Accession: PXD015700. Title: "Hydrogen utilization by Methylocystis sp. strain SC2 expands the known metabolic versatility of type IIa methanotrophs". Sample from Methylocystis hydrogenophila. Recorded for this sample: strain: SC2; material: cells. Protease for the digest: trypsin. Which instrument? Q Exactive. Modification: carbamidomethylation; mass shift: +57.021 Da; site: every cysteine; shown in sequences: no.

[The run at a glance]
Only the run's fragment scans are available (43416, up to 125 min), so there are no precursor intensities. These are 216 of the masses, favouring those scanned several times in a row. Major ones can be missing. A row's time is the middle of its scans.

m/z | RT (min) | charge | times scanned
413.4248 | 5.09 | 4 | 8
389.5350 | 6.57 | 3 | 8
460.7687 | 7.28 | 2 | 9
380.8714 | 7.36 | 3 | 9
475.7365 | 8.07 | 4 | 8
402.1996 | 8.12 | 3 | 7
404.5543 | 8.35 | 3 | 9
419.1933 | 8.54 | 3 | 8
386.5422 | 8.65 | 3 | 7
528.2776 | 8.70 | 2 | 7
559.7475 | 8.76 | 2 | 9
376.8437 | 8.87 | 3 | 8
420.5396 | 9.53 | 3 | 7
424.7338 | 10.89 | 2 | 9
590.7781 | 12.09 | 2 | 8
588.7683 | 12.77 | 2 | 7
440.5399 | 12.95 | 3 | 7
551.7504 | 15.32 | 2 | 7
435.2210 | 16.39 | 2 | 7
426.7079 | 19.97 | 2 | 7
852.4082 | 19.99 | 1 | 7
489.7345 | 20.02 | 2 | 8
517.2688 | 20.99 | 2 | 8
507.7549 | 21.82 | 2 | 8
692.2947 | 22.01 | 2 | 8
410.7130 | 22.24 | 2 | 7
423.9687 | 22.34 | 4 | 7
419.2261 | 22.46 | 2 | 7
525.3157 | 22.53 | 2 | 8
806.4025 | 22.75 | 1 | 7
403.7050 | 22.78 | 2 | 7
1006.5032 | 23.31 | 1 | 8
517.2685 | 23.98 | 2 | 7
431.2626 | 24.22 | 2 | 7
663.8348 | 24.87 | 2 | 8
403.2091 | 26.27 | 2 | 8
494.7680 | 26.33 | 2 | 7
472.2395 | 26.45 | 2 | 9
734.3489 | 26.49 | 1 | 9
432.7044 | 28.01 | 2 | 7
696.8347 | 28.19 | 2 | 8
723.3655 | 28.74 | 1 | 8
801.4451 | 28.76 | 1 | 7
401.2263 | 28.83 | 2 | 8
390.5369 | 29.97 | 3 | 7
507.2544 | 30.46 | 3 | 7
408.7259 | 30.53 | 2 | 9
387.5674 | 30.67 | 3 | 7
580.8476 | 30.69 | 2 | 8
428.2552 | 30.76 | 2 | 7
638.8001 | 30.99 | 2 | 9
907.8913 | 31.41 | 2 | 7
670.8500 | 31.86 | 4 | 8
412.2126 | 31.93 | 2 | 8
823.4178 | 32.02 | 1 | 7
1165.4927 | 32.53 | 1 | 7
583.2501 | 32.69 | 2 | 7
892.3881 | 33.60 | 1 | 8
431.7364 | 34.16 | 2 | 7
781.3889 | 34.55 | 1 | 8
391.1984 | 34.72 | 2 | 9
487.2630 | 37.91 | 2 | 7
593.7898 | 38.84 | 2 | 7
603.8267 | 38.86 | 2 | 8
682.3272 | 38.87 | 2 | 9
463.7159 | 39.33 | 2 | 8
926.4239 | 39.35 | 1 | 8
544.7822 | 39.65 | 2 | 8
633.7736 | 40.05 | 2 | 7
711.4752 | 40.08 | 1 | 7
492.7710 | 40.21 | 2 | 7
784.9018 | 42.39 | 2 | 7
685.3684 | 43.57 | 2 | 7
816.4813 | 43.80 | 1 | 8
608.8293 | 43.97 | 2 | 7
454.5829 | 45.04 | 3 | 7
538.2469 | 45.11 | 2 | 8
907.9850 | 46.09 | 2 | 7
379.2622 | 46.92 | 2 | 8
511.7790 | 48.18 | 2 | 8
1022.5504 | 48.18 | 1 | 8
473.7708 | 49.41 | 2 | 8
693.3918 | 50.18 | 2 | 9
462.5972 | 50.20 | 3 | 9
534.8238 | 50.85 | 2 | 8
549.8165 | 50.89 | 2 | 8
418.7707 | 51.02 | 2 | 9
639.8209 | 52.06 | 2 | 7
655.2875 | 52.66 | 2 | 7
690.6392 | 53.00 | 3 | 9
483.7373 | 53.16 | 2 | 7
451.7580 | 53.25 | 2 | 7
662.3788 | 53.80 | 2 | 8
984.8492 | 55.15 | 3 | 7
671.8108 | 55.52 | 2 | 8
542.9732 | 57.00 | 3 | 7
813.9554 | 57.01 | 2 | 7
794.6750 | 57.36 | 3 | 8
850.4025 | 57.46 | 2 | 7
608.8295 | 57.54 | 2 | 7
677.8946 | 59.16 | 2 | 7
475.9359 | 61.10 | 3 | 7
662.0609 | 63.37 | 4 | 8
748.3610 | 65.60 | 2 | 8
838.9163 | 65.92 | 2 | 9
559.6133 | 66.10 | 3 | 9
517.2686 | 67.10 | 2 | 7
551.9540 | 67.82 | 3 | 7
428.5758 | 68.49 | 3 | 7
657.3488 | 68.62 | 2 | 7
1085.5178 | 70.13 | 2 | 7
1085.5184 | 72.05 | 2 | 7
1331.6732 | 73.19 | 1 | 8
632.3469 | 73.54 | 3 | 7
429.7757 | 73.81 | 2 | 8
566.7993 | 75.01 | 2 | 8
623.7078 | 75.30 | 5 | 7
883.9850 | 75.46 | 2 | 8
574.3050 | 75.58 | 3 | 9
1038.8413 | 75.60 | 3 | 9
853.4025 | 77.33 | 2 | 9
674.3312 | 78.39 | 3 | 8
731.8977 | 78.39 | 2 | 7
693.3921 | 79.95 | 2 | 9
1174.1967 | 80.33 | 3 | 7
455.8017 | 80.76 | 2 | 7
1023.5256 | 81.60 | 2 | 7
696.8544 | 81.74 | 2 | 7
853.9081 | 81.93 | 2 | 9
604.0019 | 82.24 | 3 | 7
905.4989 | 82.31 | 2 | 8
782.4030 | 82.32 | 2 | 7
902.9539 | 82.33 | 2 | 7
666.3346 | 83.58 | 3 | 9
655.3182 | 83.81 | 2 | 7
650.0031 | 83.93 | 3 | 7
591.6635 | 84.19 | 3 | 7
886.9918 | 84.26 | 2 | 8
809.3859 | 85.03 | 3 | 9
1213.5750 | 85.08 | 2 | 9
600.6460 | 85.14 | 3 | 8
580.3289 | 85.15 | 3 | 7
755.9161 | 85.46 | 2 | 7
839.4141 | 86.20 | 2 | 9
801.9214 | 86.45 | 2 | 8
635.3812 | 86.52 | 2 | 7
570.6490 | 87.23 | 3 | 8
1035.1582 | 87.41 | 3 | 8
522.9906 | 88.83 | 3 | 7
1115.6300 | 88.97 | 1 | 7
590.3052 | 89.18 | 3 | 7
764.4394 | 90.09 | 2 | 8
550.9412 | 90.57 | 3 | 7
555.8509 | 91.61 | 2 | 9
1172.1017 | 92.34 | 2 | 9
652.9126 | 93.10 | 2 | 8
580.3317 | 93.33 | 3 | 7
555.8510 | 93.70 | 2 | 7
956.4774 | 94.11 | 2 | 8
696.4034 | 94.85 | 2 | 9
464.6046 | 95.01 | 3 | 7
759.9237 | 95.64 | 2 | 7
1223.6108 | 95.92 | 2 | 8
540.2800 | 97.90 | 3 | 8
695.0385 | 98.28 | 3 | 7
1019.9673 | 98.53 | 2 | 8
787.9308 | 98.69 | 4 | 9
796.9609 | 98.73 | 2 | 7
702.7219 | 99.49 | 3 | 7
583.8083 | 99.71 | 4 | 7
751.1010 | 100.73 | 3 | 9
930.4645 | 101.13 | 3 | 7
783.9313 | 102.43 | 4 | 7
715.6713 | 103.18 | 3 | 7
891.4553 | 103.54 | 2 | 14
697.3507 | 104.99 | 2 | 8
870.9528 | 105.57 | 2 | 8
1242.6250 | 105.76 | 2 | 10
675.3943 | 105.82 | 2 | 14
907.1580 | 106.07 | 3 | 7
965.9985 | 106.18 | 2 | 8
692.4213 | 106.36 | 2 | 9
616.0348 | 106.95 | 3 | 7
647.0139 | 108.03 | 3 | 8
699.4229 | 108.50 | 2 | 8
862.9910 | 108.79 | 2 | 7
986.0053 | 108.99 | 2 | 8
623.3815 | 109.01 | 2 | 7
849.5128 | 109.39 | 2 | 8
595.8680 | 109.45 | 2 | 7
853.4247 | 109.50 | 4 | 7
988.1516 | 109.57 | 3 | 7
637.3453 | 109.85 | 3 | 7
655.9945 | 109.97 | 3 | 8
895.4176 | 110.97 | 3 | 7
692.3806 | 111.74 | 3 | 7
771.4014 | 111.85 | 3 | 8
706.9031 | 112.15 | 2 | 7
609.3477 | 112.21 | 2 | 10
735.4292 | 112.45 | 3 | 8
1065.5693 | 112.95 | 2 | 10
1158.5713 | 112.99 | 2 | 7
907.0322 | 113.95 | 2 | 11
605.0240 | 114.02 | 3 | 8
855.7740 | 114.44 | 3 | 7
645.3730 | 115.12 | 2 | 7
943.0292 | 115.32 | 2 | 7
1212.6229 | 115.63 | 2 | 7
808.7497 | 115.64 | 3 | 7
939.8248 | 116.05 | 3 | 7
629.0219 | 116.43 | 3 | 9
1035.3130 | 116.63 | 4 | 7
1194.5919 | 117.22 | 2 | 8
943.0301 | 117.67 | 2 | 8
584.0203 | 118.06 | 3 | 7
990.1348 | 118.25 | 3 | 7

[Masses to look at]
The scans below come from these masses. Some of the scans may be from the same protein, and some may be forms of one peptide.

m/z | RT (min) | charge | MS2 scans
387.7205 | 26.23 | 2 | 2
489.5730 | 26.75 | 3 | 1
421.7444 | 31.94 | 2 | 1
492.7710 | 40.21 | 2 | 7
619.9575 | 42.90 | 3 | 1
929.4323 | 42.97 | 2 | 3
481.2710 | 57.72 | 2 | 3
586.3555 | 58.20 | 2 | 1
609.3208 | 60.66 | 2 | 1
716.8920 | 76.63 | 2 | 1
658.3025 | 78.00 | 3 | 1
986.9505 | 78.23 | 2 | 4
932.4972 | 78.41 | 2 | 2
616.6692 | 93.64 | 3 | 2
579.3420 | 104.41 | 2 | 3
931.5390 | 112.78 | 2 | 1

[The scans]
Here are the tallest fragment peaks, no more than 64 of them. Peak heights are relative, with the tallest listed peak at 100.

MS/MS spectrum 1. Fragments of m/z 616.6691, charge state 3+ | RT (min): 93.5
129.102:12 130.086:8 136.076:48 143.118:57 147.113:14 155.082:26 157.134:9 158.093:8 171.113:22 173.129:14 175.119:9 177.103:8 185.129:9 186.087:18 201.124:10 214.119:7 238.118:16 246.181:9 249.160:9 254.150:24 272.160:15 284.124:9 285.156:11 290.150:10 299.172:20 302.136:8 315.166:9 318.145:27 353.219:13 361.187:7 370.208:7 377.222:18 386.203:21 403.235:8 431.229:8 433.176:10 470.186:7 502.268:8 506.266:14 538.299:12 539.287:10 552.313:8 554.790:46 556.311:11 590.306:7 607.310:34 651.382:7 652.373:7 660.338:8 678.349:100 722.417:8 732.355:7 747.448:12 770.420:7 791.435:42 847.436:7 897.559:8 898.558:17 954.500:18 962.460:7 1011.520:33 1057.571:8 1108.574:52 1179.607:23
Suggested sequence: GITVNAIAPGYIATEMVK, almost certain, 99%
Ions assigned: 129.102 (y(1)-18) | 130.086 (y(1)-17) | 136.076 (immonium Y) | 143.118 (a(2)) | 147.113 (y(1)) | 155.082 (PG internal) | 157.134 (AI-28 internal) | 158.093 (NA-28 internal) | 171.113 (b(2)) | 173.129 (TV-28 internal) | 185.129 (AI internal) | 186.087 (NA internal) | 201.124 (TV internal) | 214.119 (VN internal) | 246.181 (y(2)) | 254.150 (b(3)-18) | 272.160 (b(3)) | 284.124 (ATE-18 internal) | 285.156 (VNA internal) | 299.172 (NAI internal) | 302.136 (ATE internal) | 315.166 (TVN internal) | 318.145 (PGY internal) | 353.219 (b(4)-18) | 370.208 (NAIA internal) | 377.222 (y(3)) | 386.203 (TVNA internal) | 431.229 (PGYI internal) | 433.176 (ATEM internal) | 502.268 (PGYIA internal) | 506.266 (y(4)) | 538.299 (b(6)-18) | 539.287 (b(6)-17) | 554.790 (y(10)^2) | 556.311 (b(6)) | 590.306 (y(11)^2) | 607.310 (y(5)) | 651.382 (b(7)-18) | 652.373 (b(7)-17) | 660.338 (y(6)-18) | 678.349 (y(6)) | 722.417 (b(8)-18) | 791.435 (y(7)) | 954.500 (y(8)) | 1011.520 (y(9)) | 1057.571 (b(11)) | 1108.574 (y(10)) | 1179.607 (y(11))

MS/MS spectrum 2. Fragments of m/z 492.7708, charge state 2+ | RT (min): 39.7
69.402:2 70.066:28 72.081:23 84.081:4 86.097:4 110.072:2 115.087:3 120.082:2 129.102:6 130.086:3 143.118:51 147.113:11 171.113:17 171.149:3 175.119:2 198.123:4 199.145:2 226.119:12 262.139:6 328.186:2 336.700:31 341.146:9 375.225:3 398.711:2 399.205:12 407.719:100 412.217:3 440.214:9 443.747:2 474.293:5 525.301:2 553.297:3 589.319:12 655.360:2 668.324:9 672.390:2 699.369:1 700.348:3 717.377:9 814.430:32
Suggested sequence: AVPQDVLDK, almost certain, 99%
Ions assigned: 70.066 (immonium P) | 72.081 (immonium V) | 84.081 (immonium K-17) | 86.097 (immonium L/I) | 129.102 (y(1)-18) | 130.086 (y(1)-17) | 143.118 (a(2)) | 147.113 (y(1)) | 171.113 (b(2)) | 198.123 (PQ-28 internal) | 226.119 (PQ internal) | 262.139 (y(2)) | 328.186 (DVL internal) | 341.146 (PQD internal) | 375.225 (y(3)) | 398.711 (y(7)-18^2) | 399.205 (y(7)-17^2) | 407.719 (y(7)^2) | 440.214 (VPQD internal) | 474.293 (y(4)) | 553.297 (PQDVL internal) | 589.319 (y(5)) | 668.324 (PQDVLD internal) | 699.369 (y(6)-18) | 700.348 (y(6)-17) | 717.377 (y(6)) | 814.430 (y(7))

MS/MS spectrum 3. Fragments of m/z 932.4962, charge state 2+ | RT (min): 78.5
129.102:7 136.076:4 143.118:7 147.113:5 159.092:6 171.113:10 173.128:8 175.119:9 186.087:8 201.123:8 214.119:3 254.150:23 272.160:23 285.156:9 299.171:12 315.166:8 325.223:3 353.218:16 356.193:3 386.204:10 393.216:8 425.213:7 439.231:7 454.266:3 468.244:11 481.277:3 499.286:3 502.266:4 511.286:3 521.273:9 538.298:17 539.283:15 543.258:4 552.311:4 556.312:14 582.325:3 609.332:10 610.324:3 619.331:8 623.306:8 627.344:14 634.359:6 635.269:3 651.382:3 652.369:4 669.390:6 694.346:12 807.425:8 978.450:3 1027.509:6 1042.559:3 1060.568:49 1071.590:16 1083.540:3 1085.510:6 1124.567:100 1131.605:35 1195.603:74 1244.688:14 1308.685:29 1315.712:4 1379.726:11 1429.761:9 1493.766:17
Compared with scan 1, the neutral mass is about 15.99 Da heavier. The peaks in common include scan 1's b(2), b(3), b(6) and y(1). Shifted by that mass: that scan's y(3) to 393.216, y(5) to 623.306, y(6) to 694.346, y(7) to 807.425, y(9) to 1027.509.
Suggested sequence: GITVNAIAPGYIATEM(ox)VK, almost certain, 99%
Ions assigned: 129.102 (y(1)-18) | 136.076 (immonium Y) | 143.118 (a(2)) | 147.113 (y(1)) | 171.113 (b(2)) | 173.128 (TV-28 internal) | 186.087 (NA internal) | 201.123 (TV internal) | 214.119 (VN internal) | 254.150 (b(3)-18) | 272.160 (b(3)) | 285.156 (VNA internal) | 299.171 (NAI internal) | 315.166 (TVN internal) | 353.218 (b(4)-18) | 386.204 (TVNA internal) | 393.216 (y(3)) | 468.244 (b(5)-17) | 502.266 (PGYIA internal) | 538.298 (b(6)-18) | 539.283 (b(6)-17) | 556.312 (b(6)) | 623.306 (y(5)) | 651.382 (b(7)-18) | 652.369 (b(7)-17) | 669.390 (b(7)) | 694.346 (y(6)) | 807.425 (y(7)) | 1027.509 (y(9)) | 1060.568 (y(10)-64) | 1124.567 (y(10)) | 1131.605 (y(11)-64) | 1195.603 (y(11)) | 1244.688 (y(12)-64) | 1308.685 (y(12)) | 1379.726 (y(13)) | 1429.761 (y(14)-64) | 1493.766 (y(14))

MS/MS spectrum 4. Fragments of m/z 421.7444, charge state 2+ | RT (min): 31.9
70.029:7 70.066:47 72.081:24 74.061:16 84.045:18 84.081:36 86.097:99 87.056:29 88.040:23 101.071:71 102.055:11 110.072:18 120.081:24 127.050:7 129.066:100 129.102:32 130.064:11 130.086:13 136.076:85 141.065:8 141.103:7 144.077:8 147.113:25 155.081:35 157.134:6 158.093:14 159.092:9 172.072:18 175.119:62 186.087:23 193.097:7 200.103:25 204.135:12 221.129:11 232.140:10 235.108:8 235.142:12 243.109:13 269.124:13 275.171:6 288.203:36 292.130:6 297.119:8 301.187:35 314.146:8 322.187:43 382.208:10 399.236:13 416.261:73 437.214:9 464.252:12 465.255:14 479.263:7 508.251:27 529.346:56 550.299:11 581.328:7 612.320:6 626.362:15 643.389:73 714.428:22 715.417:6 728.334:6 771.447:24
Suggested sequence: AGANLQLR, almost certain, 99%
Ions assigned: 84.045 (immonium Q-17) | 86.097 (immonium L/I) | 87.056 (immonium N) | 101.071 (a(2)) | 129.066 (b(2)) | 158.093 (y(1)-17) | 175.119 (y(1)) | 186.087 (AN internal) | 200.103 (b(3)) | 243.109 (GAN internal) | 288.203 (y(2)) | 297.119 (b(4)-17) | 314.146 (b(4)) | 399.236 (y(3)-17) | 416.261 (y(3)) | 529.346 (y(4)) | 626.362 (y(5)-17) | 643.389 (y(5)) | 714.428 (y(6)) | 771.447 (y(7))

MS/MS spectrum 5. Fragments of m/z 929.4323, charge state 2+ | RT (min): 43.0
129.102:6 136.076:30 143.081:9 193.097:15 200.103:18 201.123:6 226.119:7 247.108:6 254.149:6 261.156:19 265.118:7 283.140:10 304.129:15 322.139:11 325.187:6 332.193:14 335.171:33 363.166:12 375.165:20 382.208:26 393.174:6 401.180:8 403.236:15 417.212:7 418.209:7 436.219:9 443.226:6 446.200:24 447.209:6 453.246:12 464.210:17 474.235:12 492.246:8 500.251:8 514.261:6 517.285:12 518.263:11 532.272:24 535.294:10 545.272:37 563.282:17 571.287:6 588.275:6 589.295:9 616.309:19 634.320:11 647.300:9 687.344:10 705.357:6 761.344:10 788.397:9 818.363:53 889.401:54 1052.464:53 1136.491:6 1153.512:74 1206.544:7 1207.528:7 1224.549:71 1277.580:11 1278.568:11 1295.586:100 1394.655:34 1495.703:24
Suggested sequence: AAGYTVAATYAGNDEAANK, almost certain, 99%
Ions assigned: 129.102 (y(1)-18) | 136.076 (immonium Y) | 143.081 (b(2)) | 200.103 (b(3)) | 201.123 (TV internal) | 247.108 (YT-18 internal) | 261.156 (y(2)) | 265.118 (YT internal) | 304.129 (GYT-18 internal) | 322.139 (GYT internal) | 332.193 (y(3)) | 335.171 (a(4)) | 363.166 (b(4)) | 393.174 (AGYT internal) | 436.219 (a(5)) | 446.200 (b(5)-18) | 464.210 (b(5)) | 514.261 (y(5)-18) | 532.272 (y(5)) | 545.272 (b(6)-18) | 563.282 (b(6)) | 616.309 (b(7)-18) | 634.320 (b(7)) | 647.300 (y(6)) | 687.344 (b(8)-18) | 705.357 (b(8)) | 761.344 (y(7)) | 788.397 (b(9)-18) | 818.363 (y(8)) | 889.401 (y(9)) | 1052.464 (y(10)) | 1136.491 (y(11)-17) | 1153.512 (y(11)) | 1206.544 (y(12)-18) | 1207.528 (y(12)-17) | 1224.549 (y(12)) | 1277.580 (y(13)-18) | 1278.568 (y(13)-17) | 1295.586 (y(13)) | 1394.655 (y(14)) | 1495.703 (y(15))

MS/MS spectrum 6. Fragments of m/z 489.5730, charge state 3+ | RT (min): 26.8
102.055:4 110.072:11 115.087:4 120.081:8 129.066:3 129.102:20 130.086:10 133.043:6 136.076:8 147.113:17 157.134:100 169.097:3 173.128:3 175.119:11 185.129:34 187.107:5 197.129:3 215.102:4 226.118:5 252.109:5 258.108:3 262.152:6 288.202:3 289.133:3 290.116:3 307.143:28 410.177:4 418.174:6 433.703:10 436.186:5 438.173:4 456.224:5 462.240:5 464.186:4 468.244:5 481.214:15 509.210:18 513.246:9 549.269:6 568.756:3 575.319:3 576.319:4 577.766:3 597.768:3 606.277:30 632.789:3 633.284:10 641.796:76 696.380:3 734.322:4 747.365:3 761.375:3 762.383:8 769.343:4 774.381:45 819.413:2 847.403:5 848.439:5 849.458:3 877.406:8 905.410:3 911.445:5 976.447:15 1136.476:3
Suggested sequence: ALAGENHPQLECK, almost certain, 99%
Ions assigned: 102.055 (immonium E) | 110.072 (immonium H) | 129.066 (AG internal) | 129.102 (y(1)-18) | 130.086 (y(1)-17) | 133.043 (immonium C(cam)) | 147.113 (y(1)) | 157.134 (a(2)) | 185.129 (b(2)) | 226.118 (PQ internal) | 252.109 (NH internal) | 258.108 (AGE internal) | 289.133 (y(2)-18) | 290.116 (y(2)-17) | 307.143 (y(2)) | 418.174 (y(3)-18) | 436.186 (y(3)) | 438.173 (GENH internal) | 456.224 (y(7)^2) | 468.244 (PQLE internal) | 513.246 (y(8)^2) | 549.269 (y(4)) | 568.756 (y(9)-18^2) | 577.766 (y(9)^2) | 597.768 (y(10)-17^2) | 606.277 (y(10)^2) | 632.789 (y(11)-18^2) | 633.284 (y(11)-17^2) | 641.796 (y(11)^2) | 774.381 (y(6)) | 911.445 (y(7))

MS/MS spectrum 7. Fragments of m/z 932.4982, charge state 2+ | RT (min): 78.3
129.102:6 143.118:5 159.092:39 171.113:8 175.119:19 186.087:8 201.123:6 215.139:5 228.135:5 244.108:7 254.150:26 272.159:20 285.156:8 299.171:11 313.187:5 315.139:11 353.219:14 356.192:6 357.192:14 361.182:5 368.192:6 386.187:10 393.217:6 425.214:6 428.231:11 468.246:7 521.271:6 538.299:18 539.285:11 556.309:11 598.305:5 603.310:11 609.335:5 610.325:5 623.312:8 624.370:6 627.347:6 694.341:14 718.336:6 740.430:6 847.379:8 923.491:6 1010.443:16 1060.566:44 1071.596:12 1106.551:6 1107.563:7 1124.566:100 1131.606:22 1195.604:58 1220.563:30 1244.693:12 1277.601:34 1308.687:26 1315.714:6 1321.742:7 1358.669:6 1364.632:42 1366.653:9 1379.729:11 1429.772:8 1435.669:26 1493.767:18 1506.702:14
Same precursor as scan 3 and at about the same time. Recurring here: scan 3's y(3), y(5), y(6), y(10), y(11), y(12), y(13) and y(14).
Suggested sequence: GITVNAIAPGYIATEM(ox)VK, almost certain, 99%
Ions assigned: 129.102 (y(1)-18) | 143.118 (a(2)) | 171.113 (b(2)) | 186.087 (NA internal) | 201.123 (TV internal) | 215.139 (IT internal) | 254.150 (b(3)-18) | 272.159 (b(3)) | 285.156 (VNA internal) | 299.171 (NAI internal) | 353.219 (b(4)-18) | 393.217 (y(3)) | 468.246 (b(5)-17) | 538.299 (b(6)-18) | 539.285 (b(6)-17) | 556.309 (b(6)) | 598.305 (y(11)^2) | 603.310 (PGYIAT internal) | 623.312 (y(5)) | 694.341 (y(6)) | 740.430 (b(8)) | 923.491 (prec-18^2) | 1060.566 (y(10)-64) | 1106.551 (y(10)-18) | 1107.563 (y(10)-18 isotope) | 1124.566 (y(10)) | 1131.606 (y(11)-64) | 1195.604 (y(11)) | 1244.693 (y(12)-64) | 1308.687 (y(12)) | 1379.729 (y(13)) | 1429.772 (y(14)-64) | 1493.767 (y(14))

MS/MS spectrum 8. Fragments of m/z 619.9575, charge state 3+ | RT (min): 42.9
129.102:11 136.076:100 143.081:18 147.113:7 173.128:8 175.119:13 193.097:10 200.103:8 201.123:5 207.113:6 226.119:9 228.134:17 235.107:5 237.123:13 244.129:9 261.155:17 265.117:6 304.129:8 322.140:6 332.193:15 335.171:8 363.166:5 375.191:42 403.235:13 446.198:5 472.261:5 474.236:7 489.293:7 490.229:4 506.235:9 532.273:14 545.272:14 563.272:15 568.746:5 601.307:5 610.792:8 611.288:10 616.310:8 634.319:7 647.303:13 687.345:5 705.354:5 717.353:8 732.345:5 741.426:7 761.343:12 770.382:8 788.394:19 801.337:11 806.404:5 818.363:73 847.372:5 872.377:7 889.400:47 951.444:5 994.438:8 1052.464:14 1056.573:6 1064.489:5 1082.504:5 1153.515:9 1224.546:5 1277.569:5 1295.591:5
The same neutral mass as scan 5, in a different charge state and at about the same time. Shared peaks include that scan's y(6), y(7), y(8), y(9), y(10), y(11), y(12) and y(13).
Suggested sequence: AAGYTVAATYAGNDEAANK, almost certain, 99%
Ions assigned: 129.102 (y(1)-18) | 136.076 (immonium Y) | 143.081 (b(2)) | 147.113 (y(1)) | 173.128 (TV-28 internal) | 200.103 (b(3)) | 201.123 (TV internal) | 207.113 (YA-28 internal) | 235.107 (YA internal) | 237.123 (YT-28 internal) | 244.129 (y(2)-17) | 261.155 (y(2)) | 265.117 (YT internal) | 304.129 (GYT-18 internal) | 322.140 (GYT internal) | 332.193 (y(3)) | 335.171 (a(4)) | 363.166 (b(4)) | 446.198 (b(5)-18) | 532.273 (y(5)) | 545.272 (b(6)-18) | 568.746 (y(11)-17^2) | 616.310 (b(7)-18) | 634.319 (b(7)) | 647.303 (y(6)) | 687.345 (b(8)-18) | 705.354 (b(8)) | 761.343 (y(7)) | 788.394 (b(9)-18) | 801.337 (y(8)-17) | 806.404 (b(9)) | 818.363 (y(8)) | 872.377 (y(9)-17) | 889.400 (y(9)) | 1052.464 (y(10)) | 1153.515 (y(11)) | 1224.546 (y(12)) | 1277.569 (y(13)-18) | 1295.591 (y(13))

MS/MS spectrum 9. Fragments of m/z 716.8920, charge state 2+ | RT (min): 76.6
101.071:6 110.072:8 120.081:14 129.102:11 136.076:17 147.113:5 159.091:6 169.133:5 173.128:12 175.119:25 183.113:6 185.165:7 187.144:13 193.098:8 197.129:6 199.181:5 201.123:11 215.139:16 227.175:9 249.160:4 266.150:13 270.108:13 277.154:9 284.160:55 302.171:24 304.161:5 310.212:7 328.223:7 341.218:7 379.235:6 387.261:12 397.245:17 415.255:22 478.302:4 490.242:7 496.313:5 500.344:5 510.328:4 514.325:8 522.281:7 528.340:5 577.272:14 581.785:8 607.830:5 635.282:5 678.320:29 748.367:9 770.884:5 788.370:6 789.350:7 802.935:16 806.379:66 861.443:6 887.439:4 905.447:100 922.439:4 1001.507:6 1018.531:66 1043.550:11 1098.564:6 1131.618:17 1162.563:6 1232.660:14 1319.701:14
Suggested sequence: ISTLLVQTSWER, almost certain, 99%
Ions assigned: 101.071 (immonium Q) | 159.091 (immonium W) | 173.128 (a(2)) | 175.119 (y(1)) | 183.113 (b(2)-18) | 187.144 (TL-28 internal) | 197.129 (TL-18 internal) | 199.181 (LL-28 internal) | 201.123 (b(2)) | 215.139 (TL internal) | 227.175 (LL internal) | 284.160 (b(3)-18) | 302.171 (b(3)) | 304.161 (y(2)) | 310.212 (TLL-18 internal) | 328.223 (TLL internal) | 341.218 (LVQ internal) | 387.261 (a(4)) | 397.245 (b(4)-18) | 415.255 (b(4)) | 490.242 (y(3)) | 500.344 (a(5)) | 510.328 (b(5)-18) | 528.340 (b(5)) | 577.272 (y(4)) | 607.830 (y(10)-18^2) | 678.320 (y(5)) | 788.370 (y(6)-18) | 789.350 (y(6)-17) | 806.379 (y(6)) | 887.439 (y(7)-18) | 905.447 (y(7)) | 1001.507 (y(8)-17) | 1018.531 (y(8)) | 1131.618 (y(9)) | 1232.660 (y(10)) | 1319.701 (y(11))

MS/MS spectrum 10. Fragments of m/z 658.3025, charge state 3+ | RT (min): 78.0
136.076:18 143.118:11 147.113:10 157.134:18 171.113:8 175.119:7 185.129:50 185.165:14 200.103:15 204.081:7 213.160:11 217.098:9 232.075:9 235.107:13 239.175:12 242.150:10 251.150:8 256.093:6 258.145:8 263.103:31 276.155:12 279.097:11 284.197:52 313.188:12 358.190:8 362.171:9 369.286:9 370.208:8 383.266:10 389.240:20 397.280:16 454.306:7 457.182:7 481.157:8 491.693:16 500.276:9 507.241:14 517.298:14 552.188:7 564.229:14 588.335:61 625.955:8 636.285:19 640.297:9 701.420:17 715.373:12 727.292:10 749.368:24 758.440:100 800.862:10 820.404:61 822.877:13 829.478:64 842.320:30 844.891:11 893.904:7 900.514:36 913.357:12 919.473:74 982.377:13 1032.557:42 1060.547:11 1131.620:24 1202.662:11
Suggested sequence: FDVSDYDACAAGIAQIEK, almost certain, 99%
Ions assigned: 136.076 (immonium Y) | 143.118 (GI-28 internal) | 147.113 (y(1)) | 171.113 (GI internal) | 200.103 (AQ internal) | 204.081 (AC-28 internal) | 232.075 (AC internal) | 235.107 (a(2)) | 242.150 (QI internal) | 258.145 (y(2)-18) | 263.103 (b(2)) | 276.155 (y(2)) | 279.097 (DY internal) | 313.188 (IAQ internal) | 362.171 (b(3)) | 370.208 (GIAQ internal) | 389.240 (y(3)) | 481.157 (SDYD internal) | 500.276 (y(4)-17) | 517.298 (y(4)) | 564.229 (b(5)) | 588.335 (y(5)) | 701.420 (y(6)) | 727.292 (b(6)) | 758.440 (y(7)) | 829.478 (y(8)) | 842.320 (b(7)) | 900.514 (y(9)) | 913.357 (b(8)) | 1060.547 (y(10))
Another precursor seems to contribute: IAVIVALESTGDK, charge 2, m/z 658.38; its peaks: 185.129 (b(2)) | 284.197 (b(3)) | 397.280 (b(4)) | 507.241 (y(5)) | 636.285 (y(6)) | 749.368 (y(7)) | 820.404 (y(8)) | 919.473 (y(9)) | 1032.557 (y(10)) | 1131.620 (y(11)) | 1202.662 (y(12))

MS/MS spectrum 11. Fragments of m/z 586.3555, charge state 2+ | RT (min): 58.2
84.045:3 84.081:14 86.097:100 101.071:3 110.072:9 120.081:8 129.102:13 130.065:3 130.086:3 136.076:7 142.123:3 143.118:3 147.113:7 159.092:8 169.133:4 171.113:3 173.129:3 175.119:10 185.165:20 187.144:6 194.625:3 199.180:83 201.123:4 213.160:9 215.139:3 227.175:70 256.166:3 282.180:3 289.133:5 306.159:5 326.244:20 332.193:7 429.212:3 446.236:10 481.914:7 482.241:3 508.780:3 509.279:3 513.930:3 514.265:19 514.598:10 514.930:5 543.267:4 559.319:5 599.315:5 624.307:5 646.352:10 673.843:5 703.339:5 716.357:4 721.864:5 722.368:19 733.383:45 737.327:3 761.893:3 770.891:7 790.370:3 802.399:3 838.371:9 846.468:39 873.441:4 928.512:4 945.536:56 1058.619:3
Suggested sequence: IIVISSINGQK, almost certain, 99%
Ions assigned: 84.045 (immonium Q-17) | 84.081 (immonium K-17) | 86.097 (immonium L/I) | 101.071 (immonium Q) | 129.102 (y(1)-18) | 130.086 (y(1)-17) | 147.113 (y(1)) | 173.129 (IS-28 internal) | 185.165 (IV-28 internal) | 199.180 (a(2)) | 201.123 (IS internal) | 213.160 (IV internal) | 227.175 (b(2)) | 326.244 (b(3)) | 332.193 (y(3)) | 429.212 (y(4)-17) | 446.236 (y(4)) | 559.319 (y(5)) | 646.352 (y(6)) | 716.357 (y(7)-17) | 733.383 (y(7)) | 846.468 (y(8)) | 928.512 (y(9)-17) | 945.536 (y(9)) | 1058.619 (y(10))

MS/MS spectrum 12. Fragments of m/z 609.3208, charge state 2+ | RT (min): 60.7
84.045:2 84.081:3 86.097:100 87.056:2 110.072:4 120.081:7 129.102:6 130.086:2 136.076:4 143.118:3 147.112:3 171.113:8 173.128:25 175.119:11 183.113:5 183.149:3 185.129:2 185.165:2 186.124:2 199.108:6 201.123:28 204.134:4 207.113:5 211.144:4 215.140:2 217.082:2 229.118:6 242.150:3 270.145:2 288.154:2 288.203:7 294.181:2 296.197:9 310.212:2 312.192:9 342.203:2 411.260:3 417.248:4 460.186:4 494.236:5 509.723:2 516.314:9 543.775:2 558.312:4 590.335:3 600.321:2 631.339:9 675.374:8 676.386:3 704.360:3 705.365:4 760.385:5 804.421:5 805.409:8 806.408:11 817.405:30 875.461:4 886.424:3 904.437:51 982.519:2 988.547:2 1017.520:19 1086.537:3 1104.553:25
Suggested sequence: ISLSGEDVELR, almost certain, 99%
Ions assigned: 84.045 (immonium E-18) | 86.097 (immonium L/I) | 173.128 (a(2)) | 175.119 (y(1)) | 183.113 (b(2)-18) | 201.123 (b(2)) | 229.118 (VE internal) | 270.145 (SLS-18 internal) | 288.154 (SLS internal) | 288.203 (y(2)) | 296.197 (b(3)-18) | 342.203 (VEL internal) | 417.248 (y(3)) | 516.314 (y(4)) | 543.775 (y(10)-18^2) | 600.321 (prec-18^2) | 631.339 (y(5)) | 760.385 (y(6)) | 817.405 (y(7)) | 886.424 (y(8)-18) | 904.437 (y(8)) | 1017.520 (y(9)) | 1086.537 (y(10)-18) | 1104.553 (y(10))

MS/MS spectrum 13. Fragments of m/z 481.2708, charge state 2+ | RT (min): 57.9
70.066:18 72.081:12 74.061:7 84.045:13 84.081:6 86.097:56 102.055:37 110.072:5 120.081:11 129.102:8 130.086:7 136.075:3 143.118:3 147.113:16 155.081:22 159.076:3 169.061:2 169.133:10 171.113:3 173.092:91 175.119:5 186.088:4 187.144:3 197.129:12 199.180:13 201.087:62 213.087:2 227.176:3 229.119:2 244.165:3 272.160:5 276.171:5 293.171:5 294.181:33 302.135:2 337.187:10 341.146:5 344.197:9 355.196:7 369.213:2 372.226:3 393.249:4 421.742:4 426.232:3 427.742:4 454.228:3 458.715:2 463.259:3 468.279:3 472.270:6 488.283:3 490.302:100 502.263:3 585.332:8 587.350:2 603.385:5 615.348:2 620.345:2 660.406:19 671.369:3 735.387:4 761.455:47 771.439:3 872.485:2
Suggested sequence: AETGIPVFK, almost certain, 99%
Ions assigned: 70.066 (immonium P) | 72.081 (immonium V) | 74.061 (immonium T) | 84.045 (immonium E-18) | 84.081 (immonium K-17) | 86.097 (immonium L/I) | 102.055 (immonium E) | 120.081 (immonium F) | 129.102 (y(1)-18) | 130.086 (y(1)-17) | 143.118 (GI-28 internal) | 147.113 (y(1)) | 159.076 (TG internal) | 169.133 (PV-28 internal) | 171.113 (GI internal) | 173.092 (a(2)) | 197.129 (PV internal) | 201.087 (b(2)) | 272.160 (TGI internal) | 276.171 (y(2)-18) | 294.181 (y(2)) | 302.135 (b(3)) | 341.146 (b(4)-18) | 344.197 (PVF internal) | 369.213 (TGIP internal) | 372.226 (y(7)-18^2) | 393.249 (y(3)) | 454.228 (b(5)-18) | 472.270 (prec-18^2) | 490.302 (y(4)) | 603.385 (y(5)) | 660.406 (y(6)) | 761.455 (y(7)) | 872.485 (y(8)-18)

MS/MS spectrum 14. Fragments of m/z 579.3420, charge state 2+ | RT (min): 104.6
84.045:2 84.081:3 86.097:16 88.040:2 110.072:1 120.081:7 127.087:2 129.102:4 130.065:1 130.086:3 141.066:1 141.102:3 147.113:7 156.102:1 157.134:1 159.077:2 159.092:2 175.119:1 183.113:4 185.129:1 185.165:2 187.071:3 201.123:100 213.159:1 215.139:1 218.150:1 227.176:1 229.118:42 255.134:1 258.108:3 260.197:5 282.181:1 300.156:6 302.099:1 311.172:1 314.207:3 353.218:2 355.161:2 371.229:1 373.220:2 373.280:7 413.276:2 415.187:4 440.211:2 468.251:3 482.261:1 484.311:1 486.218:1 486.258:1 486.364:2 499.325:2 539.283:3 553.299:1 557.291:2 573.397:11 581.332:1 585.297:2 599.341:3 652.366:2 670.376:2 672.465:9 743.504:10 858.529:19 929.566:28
Suggested sequence: LSELNDLLLK, highly likely, 85%
Ions assigned: 84.045 (immonium E-18) | 84.081 (immonium K-17) | 86.097 (immonium L/I) | 88.040 (immonium D) | 129.102 (y(1)-18) | 130.086 (y(1)-17) | 147.113 (y(1)) | 183.113 (b(2)-18) | 201.123 (b(2)) | 227.176 (LL internal) | 229.118 (DL internal) | 260.197 (y(2)) | 373.280 (y(3)) | 486.364 (y(4)) | 539.283 (b(5)-18) | 557.291 (b(5))

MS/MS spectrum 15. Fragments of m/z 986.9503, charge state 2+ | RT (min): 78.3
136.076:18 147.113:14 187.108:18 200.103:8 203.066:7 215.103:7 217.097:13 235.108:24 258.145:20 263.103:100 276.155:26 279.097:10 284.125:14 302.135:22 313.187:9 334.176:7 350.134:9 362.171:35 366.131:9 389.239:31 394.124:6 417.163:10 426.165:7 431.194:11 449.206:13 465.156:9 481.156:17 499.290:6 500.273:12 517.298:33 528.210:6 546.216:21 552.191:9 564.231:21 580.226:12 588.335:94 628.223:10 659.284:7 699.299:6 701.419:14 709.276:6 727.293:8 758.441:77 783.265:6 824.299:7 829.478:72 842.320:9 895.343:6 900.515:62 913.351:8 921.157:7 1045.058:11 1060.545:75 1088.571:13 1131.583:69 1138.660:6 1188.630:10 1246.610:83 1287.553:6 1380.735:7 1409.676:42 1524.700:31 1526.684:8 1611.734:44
The same neutral mass as scan 10, in a different charge state and at about the same time. Shared peaks include that scan's y(3), y(4), y(5), y(6), y(7), y(8), y(9) and y(10).
Suggested sequence: FDVSDYDACAAGIAQIEK, almost certain, 99%
Ions assigned: 136.076 (immonium Y) | 147.113 (y(1)) | 187.108 (VS internal) | 200.103 (AQ internal) | 203.066 (SD internal) | 215.103 (DV internal) | 235.108 (a(2)) | 258.145 (y(2)-18) | 263.103 (b(2)) | 276.155 (y(2)) | 279.097 (DY internal) | 284.125 (DVS-18 internal) | 302.135 (DVS internal) | 313.187 (IAQ internal) | 334.176 (a(3)) | 350.134 (YDA internal) | 362.171 (b(3)) | 366.131 (SDY internal) | 389.239 (y(3)) | 394.124 (DYD internal) | 417.163 (DVSD internal) | 431.194 (b(4)-18) | 449.206 (b(4)) | 481.156 (SDYD internal) | 499.290 (y(4)-18) | 500.273 (y(4)-17) | 517.298 (y(4)) | 546.216 (b(5)-18) | 564.231 (b(5)) | 588.335 (y(5)) | 699.299 (a(6)) | 701.419 (y(6)) | 709.276 (b(6)-18) | 727.293 (b(6)) | 758.441 (y(7)) | 829.478 (y(8)) | 842.320 (b(7)) | 895.343 (b(8)-18) | 900.515 (y(9)) | 913.351 (b(8)) | 1060.545 (y(10)) | 1131.583 (y(11)) | 1246.610 (y(12)) | 1409.676 (y(13)) | 1524.700 (y(14)) | 1611.734 (y(15))

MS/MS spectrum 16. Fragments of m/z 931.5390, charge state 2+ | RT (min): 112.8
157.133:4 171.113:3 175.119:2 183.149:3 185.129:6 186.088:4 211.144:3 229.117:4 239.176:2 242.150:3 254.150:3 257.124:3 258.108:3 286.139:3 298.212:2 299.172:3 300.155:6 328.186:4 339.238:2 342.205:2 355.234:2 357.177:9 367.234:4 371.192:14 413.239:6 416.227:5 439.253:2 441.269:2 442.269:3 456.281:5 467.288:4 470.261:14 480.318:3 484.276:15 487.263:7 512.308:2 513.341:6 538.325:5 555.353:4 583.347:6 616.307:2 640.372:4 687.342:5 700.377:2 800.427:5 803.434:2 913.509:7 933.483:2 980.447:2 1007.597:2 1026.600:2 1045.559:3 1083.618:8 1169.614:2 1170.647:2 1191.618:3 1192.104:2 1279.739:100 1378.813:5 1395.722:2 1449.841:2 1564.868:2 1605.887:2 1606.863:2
Suggested sequence: ALLDAVPVGIIIAEAPSGR, almost certain, 99%
Ions assigned: 157.133 (a(2)) | 171.113 (AV internal) | 175.119 (y(1)) | 185.129 (b(2)) | 229.117 (LD internal) | 254.150 (PVG internal) | 286.139 (DAV internal) | 298.212 (b(3)) | 300.155 (LDA internal) | 342.205 (LLD internal) | 367.234 (AVPV internal) | 413.239 (b(4)) | 416.227 (y(4)) | 456.281 (a(5)) | 480.318 (PVGII internal) | 484.276 (b(5)) | 487.263 (y(5)) | 555.353 (a(6)) | 583.347 (b(6)) | 616.307 (y(6)) | 640.372 (y(13)^2) | 687.342 (y(7)) | 800.427 (y(8)) | 913.509 (y(9)) | 1026.600 (y(10)) | 1083.618 (y(11)) | 1279.739 (y(13)) | 1378.813 (y(14)) | 1449.841 (y(15)) | 1564.868 (y(16))

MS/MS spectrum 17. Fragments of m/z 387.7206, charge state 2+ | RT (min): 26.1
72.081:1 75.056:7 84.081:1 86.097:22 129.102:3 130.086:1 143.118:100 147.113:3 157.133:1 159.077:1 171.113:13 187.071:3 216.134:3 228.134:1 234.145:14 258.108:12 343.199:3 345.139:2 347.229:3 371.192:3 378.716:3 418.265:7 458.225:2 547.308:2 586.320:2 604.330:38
Suggested sequence: GIGEAISK, almost certain, 99%
Ions assigned: 84.081 (immonium K-17) | 86.097 (immonium L/I) | 129.102 (y(1)-18) | 130.086 (y(1)-17) | 143.118 (a(2)) | 147.113 (y(1)) | 159.077 (GE-28 internal) | 171.113 (b(2)) | 187.071 (GE internal) | 216.134 (y(2)-18) | 228.134 (b(3)) | 234.145 (y(2)) | 258.108 (GEA internal) | 347.229 (y(3)) | 371.192 (IGEA internal) | 378.716 (prec-18^2) | 418.265 (y(4)) | 547.308 (y(5)) | 586.320 (y(6)-18) | 604.330 (y(6))

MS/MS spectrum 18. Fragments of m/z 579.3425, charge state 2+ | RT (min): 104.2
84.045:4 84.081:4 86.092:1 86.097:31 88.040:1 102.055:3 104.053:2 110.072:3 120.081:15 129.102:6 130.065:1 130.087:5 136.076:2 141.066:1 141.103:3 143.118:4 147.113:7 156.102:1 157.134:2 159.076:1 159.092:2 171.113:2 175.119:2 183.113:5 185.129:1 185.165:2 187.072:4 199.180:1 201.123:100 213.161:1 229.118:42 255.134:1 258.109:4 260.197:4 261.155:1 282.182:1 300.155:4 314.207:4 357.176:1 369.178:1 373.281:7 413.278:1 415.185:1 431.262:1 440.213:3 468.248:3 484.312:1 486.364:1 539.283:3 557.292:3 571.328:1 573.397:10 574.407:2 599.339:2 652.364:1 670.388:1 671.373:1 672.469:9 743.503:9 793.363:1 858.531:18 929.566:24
The same precursor as scan 14 and at about the same time. The peaks in common include scan 14's b(2), b(5), y(1), y(2), y(3) and y(4).
Suggested sequence: LSELNDLLLK, highly likely, 85%
Ions assigned: 84.045 (immonium E-18) | 84.081 (immonium K-17) | 86.097 (immonium L/I) | 88.040 (immonium D) | 102.055 (immonium E) | 129.102 (y(1)-18) | 130.087 (y(1)-17) | 147.113 (y(1)) | 183.113 (b(2)-18) | 201.123 (b(2)) | 229.118 (DL internal) | 260.197 (y(2)) | 357.176 (ELN internal) | 373.281 (y(3)) | 486.364 (y(4)) | 539.283 (b(5)-18) | 557.292 (b(5))

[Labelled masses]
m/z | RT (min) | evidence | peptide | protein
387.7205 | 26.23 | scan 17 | GIGEAISK | phbB
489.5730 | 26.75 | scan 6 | ALAGENHPQLECK | Blue-light-activated histidine kinase (A0A3G8M8D5)
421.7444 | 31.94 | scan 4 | AGANLQLR | Blue-light-activated histidine kinase (A0A3G8M8D5)
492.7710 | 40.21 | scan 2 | AVPQDVLDK | phbB
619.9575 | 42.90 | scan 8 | AAGYTVAATYAGNDEAANK | phbB
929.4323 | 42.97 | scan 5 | AAGYTVAATYAGNDEAANK | phbB
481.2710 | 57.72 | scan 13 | AETGIPVFK | phbB
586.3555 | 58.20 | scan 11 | IIVISSINGQK | phbB
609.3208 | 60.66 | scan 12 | ISLSGEDVELR | Blue-light-activated histidine kinase (A0A3G8M8D5)
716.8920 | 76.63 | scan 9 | ISTLLVQTSWER | Blue-light-activated histidine kinase (A0A3G8M8D5)
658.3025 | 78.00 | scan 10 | FDVSDYDACAAGIAQIEK | phbB
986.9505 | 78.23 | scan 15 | FDVSDYDACAAGIAQIEK | phbB
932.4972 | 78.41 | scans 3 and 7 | GITVNAIAPGYIATEM(ox)VK | phbB
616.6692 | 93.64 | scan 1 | GITVNAIAPGYIATEMVK | phbB
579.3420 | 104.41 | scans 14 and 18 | LSELNDLLLK | Blue-light-activated histidine kinase (A0A3G8M8D5)
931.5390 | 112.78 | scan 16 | ALLDAVPVGIIIAEAPSGR | Blue-light-activated histidine kinase (A0A3G8M8D5)

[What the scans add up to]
- Scans 1, 2, 3, 5, 7, 8, 10, 11, 13, 15 and 17: 7 peptides of Acetoacetyl-CoA reductase (phbB, A0A3G8M1I9, Methylocystis rosea). These scans cover residues 13-20, 24-42, 45-71, 129-139 and 169-195 of its 241 residues.
- Scans 4, 6, 9, 12, 14, 16 and 18: 6 peptides of Blue-light-activated histidine kinase (EHO51_15605, A0A3G8M8D5, Methylocystis rosea). These scans cover residues 138-147, 155-181, 229-241, 335-346 and 368-378 of its 478 residues.